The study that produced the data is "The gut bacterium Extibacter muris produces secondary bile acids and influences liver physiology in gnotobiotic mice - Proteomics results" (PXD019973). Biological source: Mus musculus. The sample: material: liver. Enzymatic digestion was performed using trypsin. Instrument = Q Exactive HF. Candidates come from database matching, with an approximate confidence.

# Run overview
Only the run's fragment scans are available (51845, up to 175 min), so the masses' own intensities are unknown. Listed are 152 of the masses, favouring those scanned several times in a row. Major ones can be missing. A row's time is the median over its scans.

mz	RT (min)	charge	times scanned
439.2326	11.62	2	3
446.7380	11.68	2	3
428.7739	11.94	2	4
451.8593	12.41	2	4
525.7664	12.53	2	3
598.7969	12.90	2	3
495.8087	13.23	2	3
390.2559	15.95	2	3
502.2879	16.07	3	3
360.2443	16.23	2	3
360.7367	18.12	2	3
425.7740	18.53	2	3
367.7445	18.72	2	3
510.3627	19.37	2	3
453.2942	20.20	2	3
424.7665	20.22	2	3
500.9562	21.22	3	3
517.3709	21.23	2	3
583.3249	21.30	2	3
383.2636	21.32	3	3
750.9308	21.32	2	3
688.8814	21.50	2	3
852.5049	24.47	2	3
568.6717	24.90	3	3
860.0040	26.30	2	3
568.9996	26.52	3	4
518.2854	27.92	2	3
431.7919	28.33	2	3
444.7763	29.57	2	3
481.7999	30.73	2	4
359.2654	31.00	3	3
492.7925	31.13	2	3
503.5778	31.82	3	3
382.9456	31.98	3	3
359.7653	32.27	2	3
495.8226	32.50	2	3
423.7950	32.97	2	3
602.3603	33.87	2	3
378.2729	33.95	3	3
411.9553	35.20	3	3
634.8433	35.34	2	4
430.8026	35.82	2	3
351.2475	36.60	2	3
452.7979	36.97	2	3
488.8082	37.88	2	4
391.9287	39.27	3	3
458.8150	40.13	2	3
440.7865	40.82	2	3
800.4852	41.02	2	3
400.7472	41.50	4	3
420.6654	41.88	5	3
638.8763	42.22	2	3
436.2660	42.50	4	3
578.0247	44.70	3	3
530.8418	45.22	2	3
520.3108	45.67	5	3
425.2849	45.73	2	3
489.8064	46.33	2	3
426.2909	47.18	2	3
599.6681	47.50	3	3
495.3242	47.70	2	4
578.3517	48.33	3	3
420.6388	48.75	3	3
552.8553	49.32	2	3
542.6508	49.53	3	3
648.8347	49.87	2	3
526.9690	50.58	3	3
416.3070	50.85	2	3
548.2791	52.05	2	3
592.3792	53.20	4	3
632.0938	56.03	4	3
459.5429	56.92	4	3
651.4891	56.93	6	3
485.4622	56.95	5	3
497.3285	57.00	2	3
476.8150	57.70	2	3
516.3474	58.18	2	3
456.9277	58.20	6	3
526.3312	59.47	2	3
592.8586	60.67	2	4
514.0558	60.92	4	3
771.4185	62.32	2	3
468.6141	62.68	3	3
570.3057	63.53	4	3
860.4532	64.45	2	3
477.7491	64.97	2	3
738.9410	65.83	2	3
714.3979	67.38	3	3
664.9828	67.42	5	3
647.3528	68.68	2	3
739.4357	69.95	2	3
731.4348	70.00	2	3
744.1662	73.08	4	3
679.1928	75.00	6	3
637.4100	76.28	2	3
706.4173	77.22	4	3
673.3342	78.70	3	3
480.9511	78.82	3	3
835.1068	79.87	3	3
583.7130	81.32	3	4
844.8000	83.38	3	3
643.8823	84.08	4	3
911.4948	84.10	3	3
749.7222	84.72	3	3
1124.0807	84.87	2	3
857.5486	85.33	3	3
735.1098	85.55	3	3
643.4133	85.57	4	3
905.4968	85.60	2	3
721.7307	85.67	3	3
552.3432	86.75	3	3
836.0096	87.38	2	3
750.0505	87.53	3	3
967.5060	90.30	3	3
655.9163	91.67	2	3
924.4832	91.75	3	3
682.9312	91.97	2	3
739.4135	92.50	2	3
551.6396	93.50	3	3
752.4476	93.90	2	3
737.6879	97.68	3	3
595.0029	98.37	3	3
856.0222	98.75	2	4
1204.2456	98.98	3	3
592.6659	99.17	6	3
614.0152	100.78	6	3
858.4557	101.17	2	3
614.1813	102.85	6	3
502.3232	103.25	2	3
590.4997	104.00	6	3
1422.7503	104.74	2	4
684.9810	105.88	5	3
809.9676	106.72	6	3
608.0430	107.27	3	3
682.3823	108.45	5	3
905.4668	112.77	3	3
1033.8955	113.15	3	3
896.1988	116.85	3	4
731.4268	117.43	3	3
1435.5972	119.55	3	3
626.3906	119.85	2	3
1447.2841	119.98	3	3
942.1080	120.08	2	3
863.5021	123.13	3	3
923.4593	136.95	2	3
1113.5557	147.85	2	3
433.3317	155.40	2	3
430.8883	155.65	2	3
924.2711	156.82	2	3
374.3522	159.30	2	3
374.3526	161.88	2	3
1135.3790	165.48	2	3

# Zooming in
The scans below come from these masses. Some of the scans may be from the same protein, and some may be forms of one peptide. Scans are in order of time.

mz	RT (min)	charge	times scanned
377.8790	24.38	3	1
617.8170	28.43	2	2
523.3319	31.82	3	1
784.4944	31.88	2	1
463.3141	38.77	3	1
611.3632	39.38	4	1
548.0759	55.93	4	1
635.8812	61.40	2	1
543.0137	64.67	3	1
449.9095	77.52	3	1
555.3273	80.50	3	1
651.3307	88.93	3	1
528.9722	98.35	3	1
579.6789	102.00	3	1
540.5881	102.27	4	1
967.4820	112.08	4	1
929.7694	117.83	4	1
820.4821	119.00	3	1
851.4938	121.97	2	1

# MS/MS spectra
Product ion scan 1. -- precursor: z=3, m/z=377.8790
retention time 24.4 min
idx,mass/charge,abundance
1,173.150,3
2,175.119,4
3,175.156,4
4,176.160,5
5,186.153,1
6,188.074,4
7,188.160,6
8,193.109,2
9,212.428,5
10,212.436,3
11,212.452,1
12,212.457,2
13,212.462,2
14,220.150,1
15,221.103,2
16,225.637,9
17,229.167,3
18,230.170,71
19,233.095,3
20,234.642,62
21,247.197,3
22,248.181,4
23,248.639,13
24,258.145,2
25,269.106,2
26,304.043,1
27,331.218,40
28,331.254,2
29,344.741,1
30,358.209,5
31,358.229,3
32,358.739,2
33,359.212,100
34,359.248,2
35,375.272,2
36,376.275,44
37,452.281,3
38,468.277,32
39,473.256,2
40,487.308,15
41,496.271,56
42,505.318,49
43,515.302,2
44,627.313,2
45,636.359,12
Labelled peaks: nothing assigned
Matches: not identified

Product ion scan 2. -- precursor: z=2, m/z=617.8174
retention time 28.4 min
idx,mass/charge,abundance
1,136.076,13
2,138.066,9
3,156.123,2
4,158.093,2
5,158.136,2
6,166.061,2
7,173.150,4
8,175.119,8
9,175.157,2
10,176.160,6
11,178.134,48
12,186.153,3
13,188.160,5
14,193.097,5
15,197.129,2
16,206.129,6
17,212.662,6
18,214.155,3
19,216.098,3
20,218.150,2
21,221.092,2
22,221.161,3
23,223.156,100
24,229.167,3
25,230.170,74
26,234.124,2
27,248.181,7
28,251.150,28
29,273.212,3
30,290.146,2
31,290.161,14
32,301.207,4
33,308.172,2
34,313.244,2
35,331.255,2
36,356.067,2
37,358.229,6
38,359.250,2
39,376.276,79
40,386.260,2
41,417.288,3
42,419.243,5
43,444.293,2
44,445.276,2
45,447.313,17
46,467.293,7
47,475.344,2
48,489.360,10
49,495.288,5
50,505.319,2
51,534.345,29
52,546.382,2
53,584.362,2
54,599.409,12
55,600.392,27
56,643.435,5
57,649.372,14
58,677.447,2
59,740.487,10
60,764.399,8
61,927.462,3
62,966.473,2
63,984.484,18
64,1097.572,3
Labelled peaks: 376.276 y1+; 447.313 y2+; 534.345 y3+; 649.372 y4+; 764.399 y5+; 927.462 y6+; 984.484 y7+; 1097.572 y8+; 251.150 b2+; 308.172 b3+; 359.250 y1-NH3+; 966.473 y7-H2O+; 290.161 b3-H2O+; 223.156 a2+; 193.097 internal GY-CO; 221.092 internal GY; 136.076 imm Y; 230.170 tag ion
Matches:
  HIGYDDSAK[TMT6plex], 0.99
From: S-adenosylmethionine synthase isoform type-1 (Mat1a, Q91X83)

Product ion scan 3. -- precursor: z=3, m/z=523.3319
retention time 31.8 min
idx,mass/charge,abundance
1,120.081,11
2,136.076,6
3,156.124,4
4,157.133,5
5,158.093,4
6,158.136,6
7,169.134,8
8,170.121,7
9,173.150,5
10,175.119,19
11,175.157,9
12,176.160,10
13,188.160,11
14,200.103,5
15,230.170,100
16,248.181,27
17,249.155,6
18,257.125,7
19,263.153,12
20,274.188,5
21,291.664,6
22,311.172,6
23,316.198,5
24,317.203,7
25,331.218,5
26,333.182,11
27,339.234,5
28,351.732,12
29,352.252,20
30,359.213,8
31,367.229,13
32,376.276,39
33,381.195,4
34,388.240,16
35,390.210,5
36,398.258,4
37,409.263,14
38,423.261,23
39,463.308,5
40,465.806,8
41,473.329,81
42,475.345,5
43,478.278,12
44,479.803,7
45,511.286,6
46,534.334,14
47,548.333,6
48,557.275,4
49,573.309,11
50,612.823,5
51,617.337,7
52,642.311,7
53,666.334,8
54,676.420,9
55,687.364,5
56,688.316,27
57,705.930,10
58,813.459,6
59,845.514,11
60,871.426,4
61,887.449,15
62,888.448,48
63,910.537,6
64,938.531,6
Labelled peaks: 376.276 y1+; 473.329 y2+; 359.213 b1+; 845.514 b3+; 423.261 b3++; 479.803 b4++; 548.333 b5++; 331.218 a1+; 230.170 tag ion
Matches:
  [TMT6plex]-EK[TMT6plex]ELHPK[TMT6plex], 0.99
From: NADH:ubiquinone oxidoreductase core subunit V3 (Ndufv3, Q3U422)

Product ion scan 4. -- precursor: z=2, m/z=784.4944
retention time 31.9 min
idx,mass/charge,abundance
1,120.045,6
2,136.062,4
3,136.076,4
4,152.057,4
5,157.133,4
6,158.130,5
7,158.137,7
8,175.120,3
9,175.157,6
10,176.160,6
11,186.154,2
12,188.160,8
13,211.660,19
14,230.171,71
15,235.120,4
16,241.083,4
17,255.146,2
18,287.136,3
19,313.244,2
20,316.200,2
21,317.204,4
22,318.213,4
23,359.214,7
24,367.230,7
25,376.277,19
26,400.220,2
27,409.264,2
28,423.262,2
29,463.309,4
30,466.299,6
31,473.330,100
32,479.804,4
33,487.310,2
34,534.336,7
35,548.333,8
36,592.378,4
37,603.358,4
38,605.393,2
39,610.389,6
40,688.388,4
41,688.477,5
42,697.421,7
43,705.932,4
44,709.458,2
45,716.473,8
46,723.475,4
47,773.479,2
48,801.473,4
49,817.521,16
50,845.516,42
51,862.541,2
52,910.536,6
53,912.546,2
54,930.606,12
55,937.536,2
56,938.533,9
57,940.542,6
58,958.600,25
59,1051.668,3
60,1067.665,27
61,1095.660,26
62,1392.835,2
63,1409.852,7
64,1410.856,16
Same neutral mass as scan 3, in a different charge state and at about the same time. Shared peaks include scan 3's b1+, b3+, b4++, b5++, y1+ and y2+.
Labelled peaks: 376.277 y1+; 473.330 y2+; 610.389 y3+; 723.475 y4+; 605.393 y6++; 359.214 b1+; 716.473 b2+; 845.516 b3+; 958.600 b4+; 479.804 b4++; 1095.660 b5+; 548.333 b5++; 592.378 y3-H2O+; 688.477 a2+; 817.521 a3+; 930.606 a4+; 1067.665 a5+; 235.120 internal HP; 487.310 internal K[TMT6plex]E; 230.171 tag ion
Matches:
  [TMT6plex]-EK[TMT6plex]ELHPK[TMT6plex], 0.99
From: NADH:ubiquinone oxidoreductase core subunit V3 (Ndufv3, Q3U422)

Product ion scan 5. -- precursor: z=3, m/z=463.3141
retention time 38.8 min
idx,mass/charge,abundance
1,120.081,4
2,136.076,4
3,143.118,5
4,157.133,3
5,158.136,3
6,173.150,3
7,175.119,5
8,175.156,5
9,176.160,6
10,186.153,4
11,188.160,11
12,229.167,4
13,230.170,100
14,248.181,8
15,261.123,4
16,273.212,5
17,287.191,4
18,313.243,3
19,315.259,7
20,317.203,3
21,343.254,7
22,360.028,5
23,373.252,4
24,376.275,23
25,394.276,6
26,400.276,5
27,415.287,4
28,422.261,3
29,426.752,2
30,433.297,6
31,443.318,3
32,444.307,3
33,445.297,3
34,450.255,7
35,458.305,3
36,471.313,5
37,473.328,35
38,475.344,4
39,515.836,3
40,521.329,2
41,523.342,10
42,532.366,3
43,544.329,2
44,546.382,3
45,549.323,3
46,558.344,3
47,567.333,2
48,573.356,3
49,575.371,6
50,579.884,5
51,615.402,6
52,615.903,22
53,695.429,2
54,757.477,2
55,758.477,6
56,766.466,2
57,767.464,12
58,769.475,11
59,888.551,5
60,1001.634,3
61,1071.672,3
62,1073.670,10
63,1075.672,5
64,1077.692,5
Labelled peaks: 376.275 y1+; 473.328 y2+; 523.342 y6++; 343.254 b1+; 400.276 b2+; 471.313 b3+; 558.344 b4+; 458.305 b5++; 315.259 a1+; 443.318 a3+; 573.356 internal GASK[TMT6plex]; 230.170 tag ion
Matches:
  [TMT6plex]-LGASK[TMT6plex]PK[TMT6plex], 0.99
From: PEST proteolytic signal-containing nuclear protein (Pcnp, Q6P8I4)

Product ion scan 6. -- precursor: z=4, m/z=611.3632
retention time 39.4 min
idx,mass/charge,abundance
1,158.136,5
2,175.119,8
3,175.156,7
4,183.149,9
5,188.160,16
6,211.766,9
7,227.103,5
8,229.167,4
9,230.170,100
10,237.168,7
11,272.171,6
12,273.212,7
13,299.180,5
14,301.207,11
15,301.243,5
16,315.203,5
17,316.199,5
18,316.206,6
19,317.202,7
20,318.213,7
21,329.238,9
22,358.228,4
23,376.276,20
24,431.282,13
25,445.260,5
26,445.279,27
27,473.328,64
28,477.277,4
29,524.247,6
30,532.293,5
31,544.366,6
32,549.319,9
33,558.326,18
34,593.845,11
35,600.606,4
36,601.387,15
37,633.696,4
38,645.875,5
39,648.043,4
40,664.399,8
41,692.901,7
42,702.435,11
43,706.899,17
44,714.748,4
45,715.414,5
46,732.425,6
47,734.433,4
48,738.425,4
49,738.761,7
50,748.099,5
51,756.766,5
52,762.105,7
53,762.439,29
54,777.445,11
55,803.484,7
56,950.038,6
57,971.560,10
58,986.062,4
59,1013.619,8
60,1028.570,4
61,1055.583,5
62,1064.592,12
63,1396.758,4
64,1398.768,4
Labelled peaks: 376.276 y1+; 473.328 y2+; 237.168 y2++; 544.366 y3+; 601.387 y4+; 702.435 y5+; 803.484 y6+; 1013.619 y8+; 664.399 y11++; 777.445 y13++; 714.748 y17+++; 301.207 b1+; 358.228 b2+; 445.260 b3+; 532.293 b4+; 445.279 b5++; 558.326 b7++; 593.845 b8++; 715.414 b10++; 477.277 b10+++; 950.038 b15++; 633.696 b15+++; 549.319 b7-H2O++; 706.899 b10-NH3++; 273.212 a1+; 227.103 internal PE; 230.170 tag ion
Matches:
  [TMT6plex]-AGSSK[TMT6plex]PEASRPLTTGAPK[TMT6plex], 0.99
From: NADH:ubiquinone oxidoreductase core subunit V3 (Ndufv3, Q3U422)

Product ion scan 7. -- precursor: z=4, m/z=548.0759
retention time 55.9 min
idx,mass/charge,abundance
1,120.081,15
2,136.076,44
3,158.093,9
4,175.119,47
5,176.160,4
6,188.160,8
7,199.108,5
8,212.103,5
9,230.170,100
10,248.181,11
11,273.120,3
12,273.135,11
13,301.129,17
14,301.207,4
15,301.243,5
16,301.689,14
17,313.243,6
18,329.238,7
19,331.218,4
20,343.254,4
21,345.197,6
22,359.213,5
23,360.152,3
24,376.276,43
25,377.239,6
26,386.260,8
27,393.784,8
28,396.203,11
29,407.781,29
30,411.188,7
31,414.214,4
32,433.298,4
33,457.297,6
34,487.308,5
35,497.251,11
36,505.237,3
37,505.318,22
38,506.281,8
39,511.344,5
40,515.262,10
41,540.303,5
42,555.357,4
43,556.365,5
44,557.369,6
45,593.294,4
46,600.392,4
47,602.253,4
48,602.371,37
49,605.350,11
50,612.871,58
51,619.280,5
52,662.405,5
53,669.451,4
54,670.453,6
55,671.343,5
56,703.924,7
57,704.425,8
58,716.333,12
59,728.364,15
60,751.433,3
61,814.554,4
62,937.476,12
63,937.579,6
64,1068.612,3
Labelled peaks: 376.276 y1+; 505.318 y2+; 602.371 y3+; 301.689 y3++; 329.238 b1+; 457.297 b2+; 814.554 b3+; 407.781 b3++; 555.357 b6++; 612.871 b7++; 662.405 b8++; 487.308 y2-H2O+; 703.924 b9-H2O++; 301.243 a1+; 411.188 internal PPTD; 136.076 imm Y; 230.170 tag ion; 704.425 b9-H2O++ 13C
Matches:
  [TMT6plex]-VQK[TMT6plex]PPTDVTYPEK[TMT6plex], 0.99
From: NADH:ubiquinone oxidoreductase core subunit V3 (Ndufv3, Q3U422)

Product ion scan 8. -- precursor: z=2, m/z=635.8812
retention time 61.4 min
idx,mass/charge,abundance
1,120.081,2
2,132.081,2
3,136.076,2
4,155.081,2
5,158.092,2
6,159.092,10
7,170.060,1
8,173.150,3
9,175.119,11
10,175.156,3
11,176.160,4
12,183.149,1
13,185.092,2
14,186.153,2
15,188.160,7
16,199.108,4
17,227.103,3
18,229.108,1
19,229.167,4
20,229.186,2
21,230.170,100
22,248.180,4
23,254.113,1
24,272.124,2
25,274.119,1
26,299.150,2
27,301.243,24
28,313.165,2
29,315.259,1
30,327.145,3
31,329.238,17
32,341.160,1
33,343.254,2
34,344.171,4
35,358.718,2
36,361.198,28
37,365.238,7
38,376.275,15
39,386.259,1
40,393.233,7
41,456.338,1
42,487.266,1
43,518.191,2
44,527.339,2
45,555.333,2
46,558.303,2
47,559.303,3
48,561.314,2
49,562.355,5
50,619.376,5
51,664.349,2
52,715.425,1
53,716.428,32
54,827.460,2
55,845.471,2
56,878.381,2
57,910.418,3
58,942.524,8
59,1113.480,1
Labelled peaks: 376.275 y1+; 562.355 y2+; 619.376 y3+; 716.428 y4+; 358.718 y4++; 845.471 y5+; 942.524 y6+; 329.238 b1+; 555.333 b3+; 827.460 y5-H2O+; 301.243 a1+; 527.339 a3+; 341.160 internal PGW; 159.092 imm W; 230.170 tag ion
Matches:
  [TMT6plex]-VPEPGWK[TMT6plex], 0.99
From: NADH:ubiquinone oxidoreductase core subunit V3 (Ndufv3, Q3U422)

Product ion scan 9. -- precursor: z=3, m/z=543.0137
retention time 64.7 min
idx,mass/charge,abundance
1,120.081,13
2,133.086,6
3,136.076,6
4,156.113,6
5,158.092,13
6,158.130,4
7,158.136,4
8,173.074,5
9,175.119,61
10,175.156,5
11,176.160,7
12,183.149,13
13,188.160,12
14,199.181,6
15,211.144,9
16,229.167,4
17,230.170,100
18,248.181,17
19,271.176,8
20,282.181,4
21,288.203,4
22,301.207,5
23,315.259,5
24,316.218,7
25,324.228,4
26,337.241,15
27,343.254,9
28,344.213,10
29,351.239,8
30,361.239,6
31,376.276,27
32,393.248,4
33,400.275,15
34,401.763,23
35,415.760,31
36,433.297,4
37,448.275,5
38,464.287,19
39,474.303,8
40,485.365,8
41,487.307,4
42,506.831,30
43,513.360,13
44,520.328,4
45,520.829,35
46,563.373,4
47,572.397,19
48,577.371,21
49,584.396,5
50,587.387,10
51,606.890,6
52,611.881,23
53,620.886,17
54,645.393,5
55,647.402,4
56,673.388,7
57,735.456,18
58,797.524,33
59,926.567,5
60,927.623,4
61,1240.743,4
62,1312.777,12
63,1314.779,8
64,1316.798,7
Labelled peaks: 175.119 y1+; 288.203 y2+; 474.303 y4+; 587.387 y5+; 797.524 y7+; 926.567 y8+; 344.213 b1+; 351.239 b2++; 415.760 b3++; 464.287 b4++; 520.829 b5++; 577.371 b6++; 620.886 b7++; 158.092 y1-NH3+; 271.176 y2-NH3+; 611.881 b7-H2O++; 316.218 a1+; 324.228 internal PIL; 230.170 tag ion
Matches:
  [TMT6plex]-NK[TMT6plex]EPILSVLR, 0.99
From: Methyltransferase-like 26 (Mettl26, Q9DCS2)

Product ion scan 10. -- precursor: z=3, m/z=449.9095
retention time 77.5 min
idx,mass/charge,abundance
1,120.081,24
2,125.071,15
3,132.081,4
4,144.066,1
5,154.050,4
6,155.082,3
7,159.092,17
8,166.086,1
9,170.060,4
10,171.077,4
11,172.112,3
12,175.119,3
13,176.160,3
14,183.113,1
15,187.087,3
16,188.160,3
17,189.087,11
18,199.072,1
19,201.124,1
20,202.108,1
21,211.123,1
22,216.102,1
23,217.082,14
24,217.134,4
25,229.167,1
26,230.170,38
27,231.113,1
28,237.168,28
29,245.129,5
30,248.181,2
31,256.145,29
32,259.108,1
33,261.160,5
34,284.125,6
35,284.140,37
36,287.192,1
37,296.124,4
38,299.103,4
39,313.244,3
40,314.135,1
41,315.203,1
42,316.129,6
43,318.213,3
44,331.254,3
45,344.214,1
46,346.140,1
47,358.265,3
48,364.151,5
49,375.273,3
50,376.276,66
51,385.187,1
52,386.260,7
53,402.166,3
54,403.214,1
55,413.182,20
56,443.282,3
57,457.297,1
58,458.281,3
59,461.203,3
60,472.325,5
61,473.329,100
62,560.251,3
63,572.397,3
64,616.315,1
Labelled peaks: 376.276 y1+; 473.329 y2+; 237.168 y2++; 572.397 y3+; 217.082 b2+; 364.151 b3+; 461.203 b4+; 358.265 y1-H2O+; 199.072 b2-H2O+; 346.140 b3-H2O+; 189.087 a2+; 217.134 internal FP-CO; 245.129 internal FP; 256.145 internal PW-CO; 284.140 internal PW; 316.129 internal WE; 413.182 internal PWE; 560.251 internal EFPW; 120.081 imm F; 159.092 imm W; 230.170 tag ion
Matches:
  SEFPWEVPK[TMT6plex], 0.99
From: S-adenosylmethionine synthase isoform type-1 (Mat1a, Q91X83)

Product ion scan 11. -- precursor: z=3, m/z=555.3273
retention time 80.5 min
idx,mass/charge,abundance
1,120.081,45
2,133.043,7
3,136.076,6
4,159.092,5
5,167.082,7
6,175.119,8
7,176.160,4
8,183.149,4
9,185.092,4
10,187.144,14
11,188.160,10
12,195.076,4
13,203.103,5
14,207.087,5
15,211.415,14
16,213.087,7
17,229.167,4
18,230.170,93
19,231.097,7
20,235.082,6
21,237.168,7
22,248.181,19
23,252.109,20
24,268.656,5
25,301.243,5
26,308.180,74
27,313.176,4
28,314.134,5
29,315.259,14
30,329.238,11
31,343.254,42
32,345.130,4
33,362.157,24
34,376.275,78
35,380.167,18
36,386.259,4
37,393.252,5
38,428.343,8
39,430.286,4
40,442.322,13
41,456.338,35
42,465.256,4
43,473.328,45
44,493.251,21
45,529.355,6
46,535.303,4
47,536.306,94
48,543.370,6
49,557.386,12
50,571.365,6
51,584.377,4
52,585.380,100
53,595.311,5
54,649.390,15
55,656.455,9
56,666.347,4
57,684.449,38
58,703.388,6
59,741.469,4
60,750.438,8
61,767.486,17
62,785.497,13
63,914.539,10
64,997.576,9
Labelled peaks: 376.275 y1+; 536.306 y2+; 268.656 y2++; 649.390 y3+; 750.438 y4+; 343.254 b1+; 456.338 b2+; 585.380 b3+; 684.449 b4+; 785.497 b5+; 914.539 b6+; 767.486 b5-H2O+; 997.576 b7-H2O+; 315.259 a1+; 428.343 a2+; 557.386 a3+; 656.455 a4+; 203.103 internal TE-CO; 213.087 internal TE-H2O; 231.097 internal TE; 133.043 imm C(cam); 230.170 tag ion
Matches:
  [TMT6plex]-LIEVTETIC[Carbamidomethyl]K[TMT6plex], 0.99
From: Protein canopy homolog 3 (Cnpy3, Q9DAU1)

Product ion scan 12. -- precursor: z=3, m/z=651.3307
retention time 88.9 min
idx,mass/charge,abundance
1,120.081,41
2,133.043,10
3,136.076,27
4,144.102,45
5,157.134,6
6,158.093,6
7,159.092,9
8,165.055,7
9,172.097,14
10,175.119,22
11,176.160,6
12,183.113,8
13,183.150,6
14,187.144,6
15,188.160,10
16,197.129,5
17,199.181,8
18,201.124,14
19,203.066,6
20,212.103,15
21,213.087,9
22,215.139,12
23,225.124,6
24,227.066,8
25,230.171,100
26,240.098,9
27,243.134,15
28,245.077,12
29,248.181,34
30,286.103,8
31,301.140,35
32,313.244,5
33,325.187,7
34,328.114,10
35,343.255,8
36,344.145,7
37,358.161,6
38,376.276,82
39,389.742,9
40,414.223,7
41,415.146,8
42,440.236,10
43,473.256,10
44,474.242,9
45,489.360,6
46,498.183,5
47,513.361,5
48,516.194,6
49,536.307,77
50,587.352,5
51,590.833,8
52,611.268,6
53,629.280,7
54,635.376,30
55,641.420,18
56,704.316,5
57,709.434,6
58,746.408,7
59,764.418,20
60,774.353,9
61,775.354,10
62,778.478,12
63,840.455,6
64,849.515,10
Labelled peaks: 376.276 y1+; 536.307 y2+; 635.376 y3+; 764.418 y4+; 746.408 y4-H2O+; 286.103 b3-H2O+; 415.146 b4-H2O+; 516.194 b5-H2O+; 629.280 b6-H2O+; 358.161 internal LED; 133.043 imm C(cam); 230.171 tag ion
Matches:
  TSDETLLEDAIEVC[Carbamidomethyl]K[TMT6plex], 0.90
From: Ubiquitin carboxyl-terminal hydrolase isozyme L3 (Uchl3, Q9JKB1)

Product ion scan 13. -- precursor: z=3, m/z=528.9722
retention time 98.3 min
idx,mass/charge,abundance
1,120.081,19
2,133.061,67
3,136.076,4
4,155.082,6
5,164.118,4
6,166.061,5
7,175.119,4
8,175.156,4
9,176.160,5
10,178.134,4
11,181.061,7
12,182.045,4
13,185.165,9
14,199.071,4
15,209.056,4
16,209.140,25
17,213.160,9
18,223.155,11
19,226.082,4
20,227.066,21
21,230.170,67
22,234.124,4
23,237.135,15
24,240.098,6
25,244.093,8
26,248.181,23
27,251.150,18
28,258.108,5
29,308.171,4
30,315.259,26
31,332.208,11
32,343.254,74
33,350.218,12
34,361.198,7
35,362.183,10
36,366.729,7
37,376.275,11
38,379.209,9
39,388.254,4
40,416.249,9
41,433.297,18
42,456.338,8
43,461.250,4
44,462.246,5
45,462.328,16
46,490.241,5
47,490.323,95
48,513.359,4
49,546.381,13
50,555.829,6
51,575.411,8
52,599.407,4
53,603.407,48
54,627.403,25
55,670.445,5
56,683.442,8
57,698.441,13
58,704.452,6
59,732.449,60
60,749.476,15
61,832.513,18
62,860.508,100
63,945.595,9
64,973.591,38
Labelled peaks: nothing assigned
Matches: unknown

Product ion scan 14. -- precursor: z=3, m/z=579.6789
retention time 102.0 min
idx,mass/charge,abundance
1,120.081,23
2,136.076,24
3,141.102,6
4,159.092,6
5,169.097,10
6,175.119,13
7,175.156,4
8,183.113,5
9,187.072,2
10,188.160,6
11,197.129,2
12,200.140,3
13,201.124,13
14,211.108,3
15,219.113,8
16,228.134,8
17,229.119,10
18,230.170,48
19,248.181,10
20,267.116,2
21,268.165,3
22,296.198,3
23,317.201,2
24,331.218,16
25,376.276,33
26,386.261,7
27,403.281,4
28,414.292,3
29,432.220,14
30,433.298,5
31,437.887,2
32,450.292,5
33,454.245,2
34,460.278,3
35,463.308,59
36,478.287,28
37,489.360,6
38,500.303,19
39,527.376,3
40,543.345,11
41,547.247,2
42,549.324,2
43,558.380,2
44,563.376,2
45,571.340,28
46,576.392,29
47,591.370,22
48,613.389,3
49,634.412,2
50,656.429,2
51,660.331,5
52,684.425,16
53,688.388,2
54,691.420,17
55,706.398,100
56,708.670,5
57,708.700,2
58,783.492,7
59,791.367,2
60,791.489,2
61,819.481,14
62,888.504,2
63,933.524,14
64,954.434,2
Labelled peaks: 376.276 y1+; 463.308 y2+; 576.392 y3+; 691.420 y4+; 331.218 b1+; 478.287 b2+; 591.370 b3+; 706.398 b4+; 819.481 b5+; 933.524 b6+; 558.380 y3-H2O+; 460.278 b2-H2O+; 688.388 b4-H2O+; 450.292 a2+; 563.376 a3+; 791.489 a5+; 183.113 internal LS-H2O; 200.140 internal LN-CO; 201.124 internal LS; 228.134 internal LN; 229.119 internal LD; 120.081 imm F; 230.170 tag ion
Matches:
  [TMT6plex]-TFLDLNLDLSK[TMT6plex], 0.99
From: NADH:ubiquinone oxidoreductase core subunit V3 (Ndufv3, Q3U422)

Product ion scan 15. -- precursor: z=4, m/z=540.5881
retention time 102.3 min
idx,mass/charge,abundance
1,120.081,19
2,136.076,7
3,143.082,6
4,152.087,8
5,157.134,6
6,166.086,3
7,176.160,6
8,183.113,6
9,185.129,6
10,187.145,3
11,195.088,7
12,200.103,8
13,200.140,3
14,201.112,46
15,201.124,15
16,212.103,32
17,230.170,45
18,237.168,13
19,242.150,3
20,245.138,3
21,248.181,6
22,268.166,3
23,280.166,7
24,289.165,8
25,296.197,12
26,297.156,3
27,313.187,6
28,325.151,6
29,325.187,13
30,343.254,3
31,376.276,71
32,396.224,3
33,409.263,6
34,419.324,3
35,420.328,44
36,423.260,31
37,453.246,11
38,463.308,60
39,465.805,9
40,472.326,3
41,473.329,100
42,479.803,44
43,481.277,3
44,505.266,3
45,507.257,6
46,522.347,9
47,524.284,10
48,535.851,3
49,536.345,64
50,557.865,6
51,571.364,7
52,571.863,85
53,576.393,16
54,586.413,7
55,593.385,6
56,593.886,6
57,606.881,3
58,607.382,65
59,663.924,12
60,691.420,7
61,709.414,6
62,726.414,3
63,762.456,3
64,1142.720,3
Labelled peaks: 376.276 y1+; 463.308 y2+; 576.393 y3+; 691.420 y4+; 762.456 y5+; 423.260 b3++; 479.803 b4++; 536.345 b5++; 1142.720 b6+; 571.863 b6++; 607.382 b7++; 663.924 b8++; 143.082 internal AA; 157.134 internal LA-CO; 183.113 internal LS-H2O; 185.129 internal LA; 201.124 internal LS; 230.170 tag ion
Matches:
  [TMT6plex]-EK[TMT6plex]EILAAIAADLSK[TMT6plex], 0.99
From: Aldehyde dehydrogenase family 3 member A2 (Aldh3a2, P47740)

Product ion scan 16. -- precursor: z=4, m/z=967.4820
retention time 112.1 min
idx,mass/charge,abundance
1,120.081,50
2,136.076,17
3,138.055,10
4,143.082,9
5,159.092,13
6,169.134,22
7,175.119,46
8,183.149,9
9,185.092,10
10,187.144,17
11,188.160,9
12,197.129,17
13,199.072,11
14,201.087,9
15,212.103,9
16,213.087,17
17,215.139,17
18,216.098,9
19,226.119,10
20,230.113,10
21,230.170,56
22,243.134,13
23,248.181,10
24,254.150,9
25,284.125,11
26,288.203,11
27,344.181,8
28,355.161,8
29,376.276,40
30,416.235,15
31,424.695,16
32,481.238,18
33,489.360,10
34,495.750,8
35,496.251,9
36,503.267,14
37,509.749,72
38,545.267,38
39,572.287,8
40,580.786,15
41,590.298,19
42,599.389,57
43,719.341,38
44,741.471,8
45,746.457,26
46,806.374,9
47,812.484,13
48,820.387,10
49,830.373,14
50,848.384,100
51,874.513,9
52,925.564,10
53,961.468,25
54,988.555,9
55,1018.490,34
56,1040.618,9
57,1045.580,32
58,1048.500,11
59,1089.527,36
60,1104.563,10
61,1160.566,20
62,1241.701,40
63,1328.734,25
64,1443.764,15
Labelled peaks: 175.119 y1+; 288.203 y2+; 599.389 y5+; 746.457 y6+; 874.513 y7+; 988.555 y8+; 1045.580 y9+; 1241.701 y11+; 1328.734 y12+; 1443.764 y13+; 416.235 b2+; 503.267 b3+; 590.298 b4+; 719.341 b5+; 848.384 b6+; 961.468 b7+; 1018.490 b8+; 1089.527 b9+; 1160.566 b10+; 572.287 b4-H2O+; 830.373 b6-H2O+; 820.387 a6+; 143.082 internal AA; 169.134 internal PV-CO; 185.092 internal SP; 187.144 internal TL-CO; 197.129 internal PV; 201.087 internal AE; 212.103 internal TQ-H2O; 215.139 internal TL; 216.098 internal QS; 230.113 internal TQ; 243.134 internal EL; 254.150 internal PVG; 344.181 internal ETL; 496.251 internal PVGNQ; 120.081 imm F; 230.170 tag ion
Matches:
  [TMT6plex]-ADSSEELGAAAETLETQSGSFLDSPVGNQFPTLIR, 0.99
From: Protein 4.1 (Epb41, A0A068WAQ5)

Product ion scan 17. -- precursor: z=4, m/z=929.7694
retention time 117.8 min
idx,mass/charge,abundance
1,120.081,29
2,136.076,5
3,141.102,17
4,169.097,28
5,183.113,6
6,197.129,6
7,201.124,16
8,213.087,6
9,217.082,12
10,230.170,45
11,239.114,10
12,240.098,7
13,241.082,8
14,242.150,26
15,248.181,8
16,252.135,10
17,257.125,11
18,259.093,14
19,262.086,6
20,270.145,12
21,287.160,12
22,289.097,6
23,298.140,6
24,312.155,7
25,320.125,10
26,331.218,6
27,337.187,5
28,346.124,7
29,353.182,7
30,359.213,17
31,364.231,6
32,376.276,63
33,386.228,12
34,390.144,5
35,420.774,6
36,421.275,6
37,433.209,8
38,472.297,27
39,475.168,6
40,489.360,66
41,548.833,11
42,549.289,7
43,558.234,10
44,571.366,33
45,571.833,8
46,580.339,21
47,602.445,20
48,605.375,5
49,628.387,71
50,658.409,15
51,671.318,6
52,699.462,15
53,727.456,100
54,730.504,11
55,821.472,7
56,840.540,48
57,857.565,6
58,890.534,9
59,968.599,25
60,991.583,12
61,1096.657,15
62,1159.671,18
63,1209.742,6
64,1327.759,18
Labelled peaks: 376.276 y1+; 489.360 y2+; 602.445 y3+; 730.504 y4+; 890.534 y5+; 991.583 y6+; 1159.671 y8+; 580.339 y8++; 1327.759 y10+; 359.213 b1+; 472.297 b2+; 571.366 b3+; 628.387 b4+; 727.456 b5+; 840.540 b6+; 968.599 b7+; 1096.657 b8+; 1209.742 b9+; 331.218 a1+; 699.462 a5+; 141.102 internal AP-CO; 169.097 internal AP; 183.113 internal IS-H2O; 201.124 internal IS; 217.082 internal SE; 241.082 internal EE-H2O; 242.150 internal LQ; 252.135 internal TAP-H2O; 257.125 internal QQ; 259.093 internal EE; 262.086 internal TC[Carbamidomethyl]; 270.145 internal TAP; 289.097 internal C[Carbamidomethyl]Q; 320.125 internal GFD; 337.187 internal APAP; 346.124 internal SEE; 390.144 internal TC[Carbamidomethyl]Q; 433.209 internal LGFD; 475.168 internal SEEE; 558.234 internal PATC[Carbamidomethyl]Q; 671.318 internal PATC[Carbamidomethyl]QI; 120.081 imm F; 230.170 tag ion
Matches:
  [TMT6plex]-ELVGVLQQLGFDISEEEVTAPAPATC[Carbamidomethyl]QILK[TMT6plex] as its M+2 isotope, 0.90
From: Phospholysine phosphohistidine inorganic pyrophosphate phosphatase (Lhpp, Q9D7I5)

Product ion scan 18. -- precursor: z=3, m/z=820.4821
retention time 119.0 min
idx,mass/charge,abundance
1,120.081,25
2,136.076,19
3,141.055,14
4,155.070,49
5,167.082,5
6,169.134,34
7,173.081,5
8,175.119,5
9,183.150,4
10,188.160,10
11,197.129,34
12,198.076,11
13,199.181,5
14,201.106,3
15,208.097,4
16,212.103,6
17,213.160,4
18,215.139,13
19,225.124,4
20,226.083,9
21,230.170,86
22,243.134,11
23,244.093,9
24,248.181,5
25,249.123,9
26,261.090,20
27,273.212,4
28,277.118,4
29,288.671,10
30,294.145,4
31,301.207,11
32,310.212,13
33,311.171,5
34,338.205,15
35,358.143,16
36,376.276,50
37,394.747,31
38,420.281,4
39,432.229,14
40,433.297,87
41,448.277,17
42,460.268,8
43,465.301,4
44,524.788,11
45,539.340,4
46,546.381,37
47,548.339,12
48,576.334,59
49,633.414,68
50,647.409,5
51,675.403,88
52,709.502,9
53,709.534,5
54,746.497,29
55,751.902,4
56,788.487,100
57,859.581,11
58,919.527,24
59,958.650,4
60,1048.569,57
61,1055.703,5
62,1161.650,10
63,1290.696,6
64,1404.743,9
Labelled peaks: 376.276 y1+; 433.297 y2+; 546.381 y3+; 633.414 y4+; 746.497 y5+; 859.581 y6+; 958.650 y7+; 1055.703 y8+; 301.207 b1+; 448.277 b2+; 576.334 b3+; 675.403 b4+; 788.487 b5+; 919.527 b6+; 1048.569 b7+; 1161.650 b8+; 1290.696 b9+; 1404.743 b10+; 273.212 a1+; 420.281 a2+; 548.339 a3+; 647.409 a4+; 169.134 internal PV-CO; 197.129 internal PV; 212.103 internal NP; 213.160 internal VL; 215.139 internal EL-CO; 225.124 internal EL-H2O; 226.083 internal EN-H2O; 243.134 internal EL; 244.093 internal EN; 261.090 internal ME; 310.212 internal PVL; 311.171 internal NPV; 120.081 imm F; 230.170 tag ion
Matches:
  [TMT6plex]-AFQVLMELENPVLISLGK[TMT6plex], 0.99
From: Phospholysine phosphohistidine inorganic pyrophosphate phosphatase (Lhpp, Q9D7I5)

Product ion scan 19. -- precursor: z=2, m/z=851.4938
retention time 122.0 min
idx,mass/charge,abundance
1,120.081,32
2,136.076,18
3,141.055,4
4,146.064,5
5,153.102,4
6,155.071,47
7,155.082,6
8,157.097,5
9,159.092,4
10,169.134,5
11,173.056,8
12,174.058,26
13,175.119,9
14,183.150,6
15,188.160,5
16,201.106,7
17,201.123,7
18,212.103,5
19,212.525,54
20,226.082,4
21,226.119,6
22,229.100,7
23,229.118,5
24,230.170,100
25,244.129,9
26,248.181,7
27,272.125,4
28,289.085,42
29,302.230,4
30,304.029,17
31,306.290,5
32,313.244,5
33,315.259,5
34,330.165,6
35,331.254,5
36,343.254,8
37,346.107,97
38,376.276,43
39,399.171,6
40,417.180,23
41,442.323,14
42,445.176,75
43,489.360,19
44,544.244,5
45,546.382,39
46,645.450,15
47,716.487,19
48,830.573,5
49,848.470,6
Labelled peaks: 376.276 y1+; 489.360 y2+; 546.382 y3+; 645.450 y4+; 716.487 y5+; 174.058 b1+; 289.085 b2+; 346.107 b3+; 445.176 b4+; 544.244 b5+; 146.064 a1+; 417.180 a4+; 157.097 internal GV; 173.056 internal DG; 201.123 internal VT; 229.118 internal DL; 272.125 internal DGV; 330.165 internal TDL; 230.170 tag ion
Matches:
  [Acetyl]-MDGVVTDLIAVGLK[TMT6plex], 0.90
From: Polypyrimidine tract-binding protein 3 (Ptbp3, G3UXA6)

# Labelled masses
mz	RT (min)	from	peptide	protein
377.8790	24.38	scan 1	unassigned	-
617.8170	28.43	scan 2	HIGYDDSAK[TMT6plex]	Mat1a
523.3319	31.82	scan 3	[TMT6plex]-EK[TMT6plex]ELHPK[TMT6plex]	Ndufv3
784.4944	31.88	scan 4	[TMT6plex]-EK[TMT6plex]ELHPK[TMT6plex]	Ndufv3
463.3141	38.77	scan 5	[TMT6plex]-LGASK[TMT6plex]PK[TMT6plex]	Pcnp
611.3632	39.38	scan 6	[TMT6plex]-AGSSK[TMT6plex]PEASRPLTTGAPK[TMT6plex]	Ndufv3
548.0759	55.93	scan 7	[TMT6plex]-VQK[TMT6plex]PPTDVTYPEK[TMT6plex]	Ndufv3
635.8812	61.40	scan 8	[TMT6plex]-VPEPGWK[TMT6plex]	Ndufv3
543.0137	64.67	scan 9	[TMT6plex]-NK[TMT6plex]EPILSVLR	Mettl26
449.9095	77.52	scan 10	SEFPWEVPK[TMT6plex]	Mat1a
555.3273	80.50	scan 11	[TMT6plex]-LIEVTETIC[Carbamidomethyl]K[TMT6plex]	Cnpy3
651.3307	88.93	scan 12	TSDETLLEDAIEVC[Carbamidomethyl]K[TMT6plex]	Uchl3
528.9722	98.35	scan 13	unassigned	-
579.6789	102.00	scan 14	[TMT6plex]-TFLDLNLDLSK[TMT6plex]	Ndufv3
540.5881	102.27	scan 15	[TMT6plex]-EK[TMT6plex]EILAAIAADLSK[TMT6plex]	Aldh3a2
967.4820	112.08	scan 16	[TMT6plex]-ADSSEELGAAAETLETQSGSFLDSPVGNQFPTLIR	Epb41
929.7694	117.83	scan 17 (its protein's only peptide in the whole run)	[TMT6plex]-ELVGVLQQLGFDISEEEVTAPAPATC[Carbamidomethyl]QILK[TMT6plex] as its M+2 isotope	Lhpp (rests on one peptide)
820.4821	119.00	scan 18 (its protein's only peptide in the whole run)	[TMT6plex]-AFQVLMELENPVLISLGK[TMT6plex]	Lhpp (rests on one peptide)
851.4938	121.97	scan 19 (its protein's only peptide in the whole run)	[Acetyl]-MDGVVTDLIAVGLK[TMT6plex]	Ptbp3 (rests on one peptide)

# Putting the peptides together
- Scans 2 and 10: 2 peptides of S-adenosylmethionine synthase isoform type-1 (Mat1a, Q91X83). These scans cover residues 90-98 and 384-392 of its 396 residues.
- Scans 3, 4, 6, 7, 8 and 14: 5 peptides of NADH:ubiquinone oxidoreductase core subunit V3 (Ndufv3, Q3U422). These scans cover residues 45-51, 184-201, 212-224, 335-341 and 443-453 of its 468 residues.
- Scans 17 and 18: 2 peptides of Phospholysine phosphohistidine inorganic pyrophosphate phosphatase (Lhpp, Q9D7I5). These scans cover residues 63-92 and 138-155 of its 270 residues.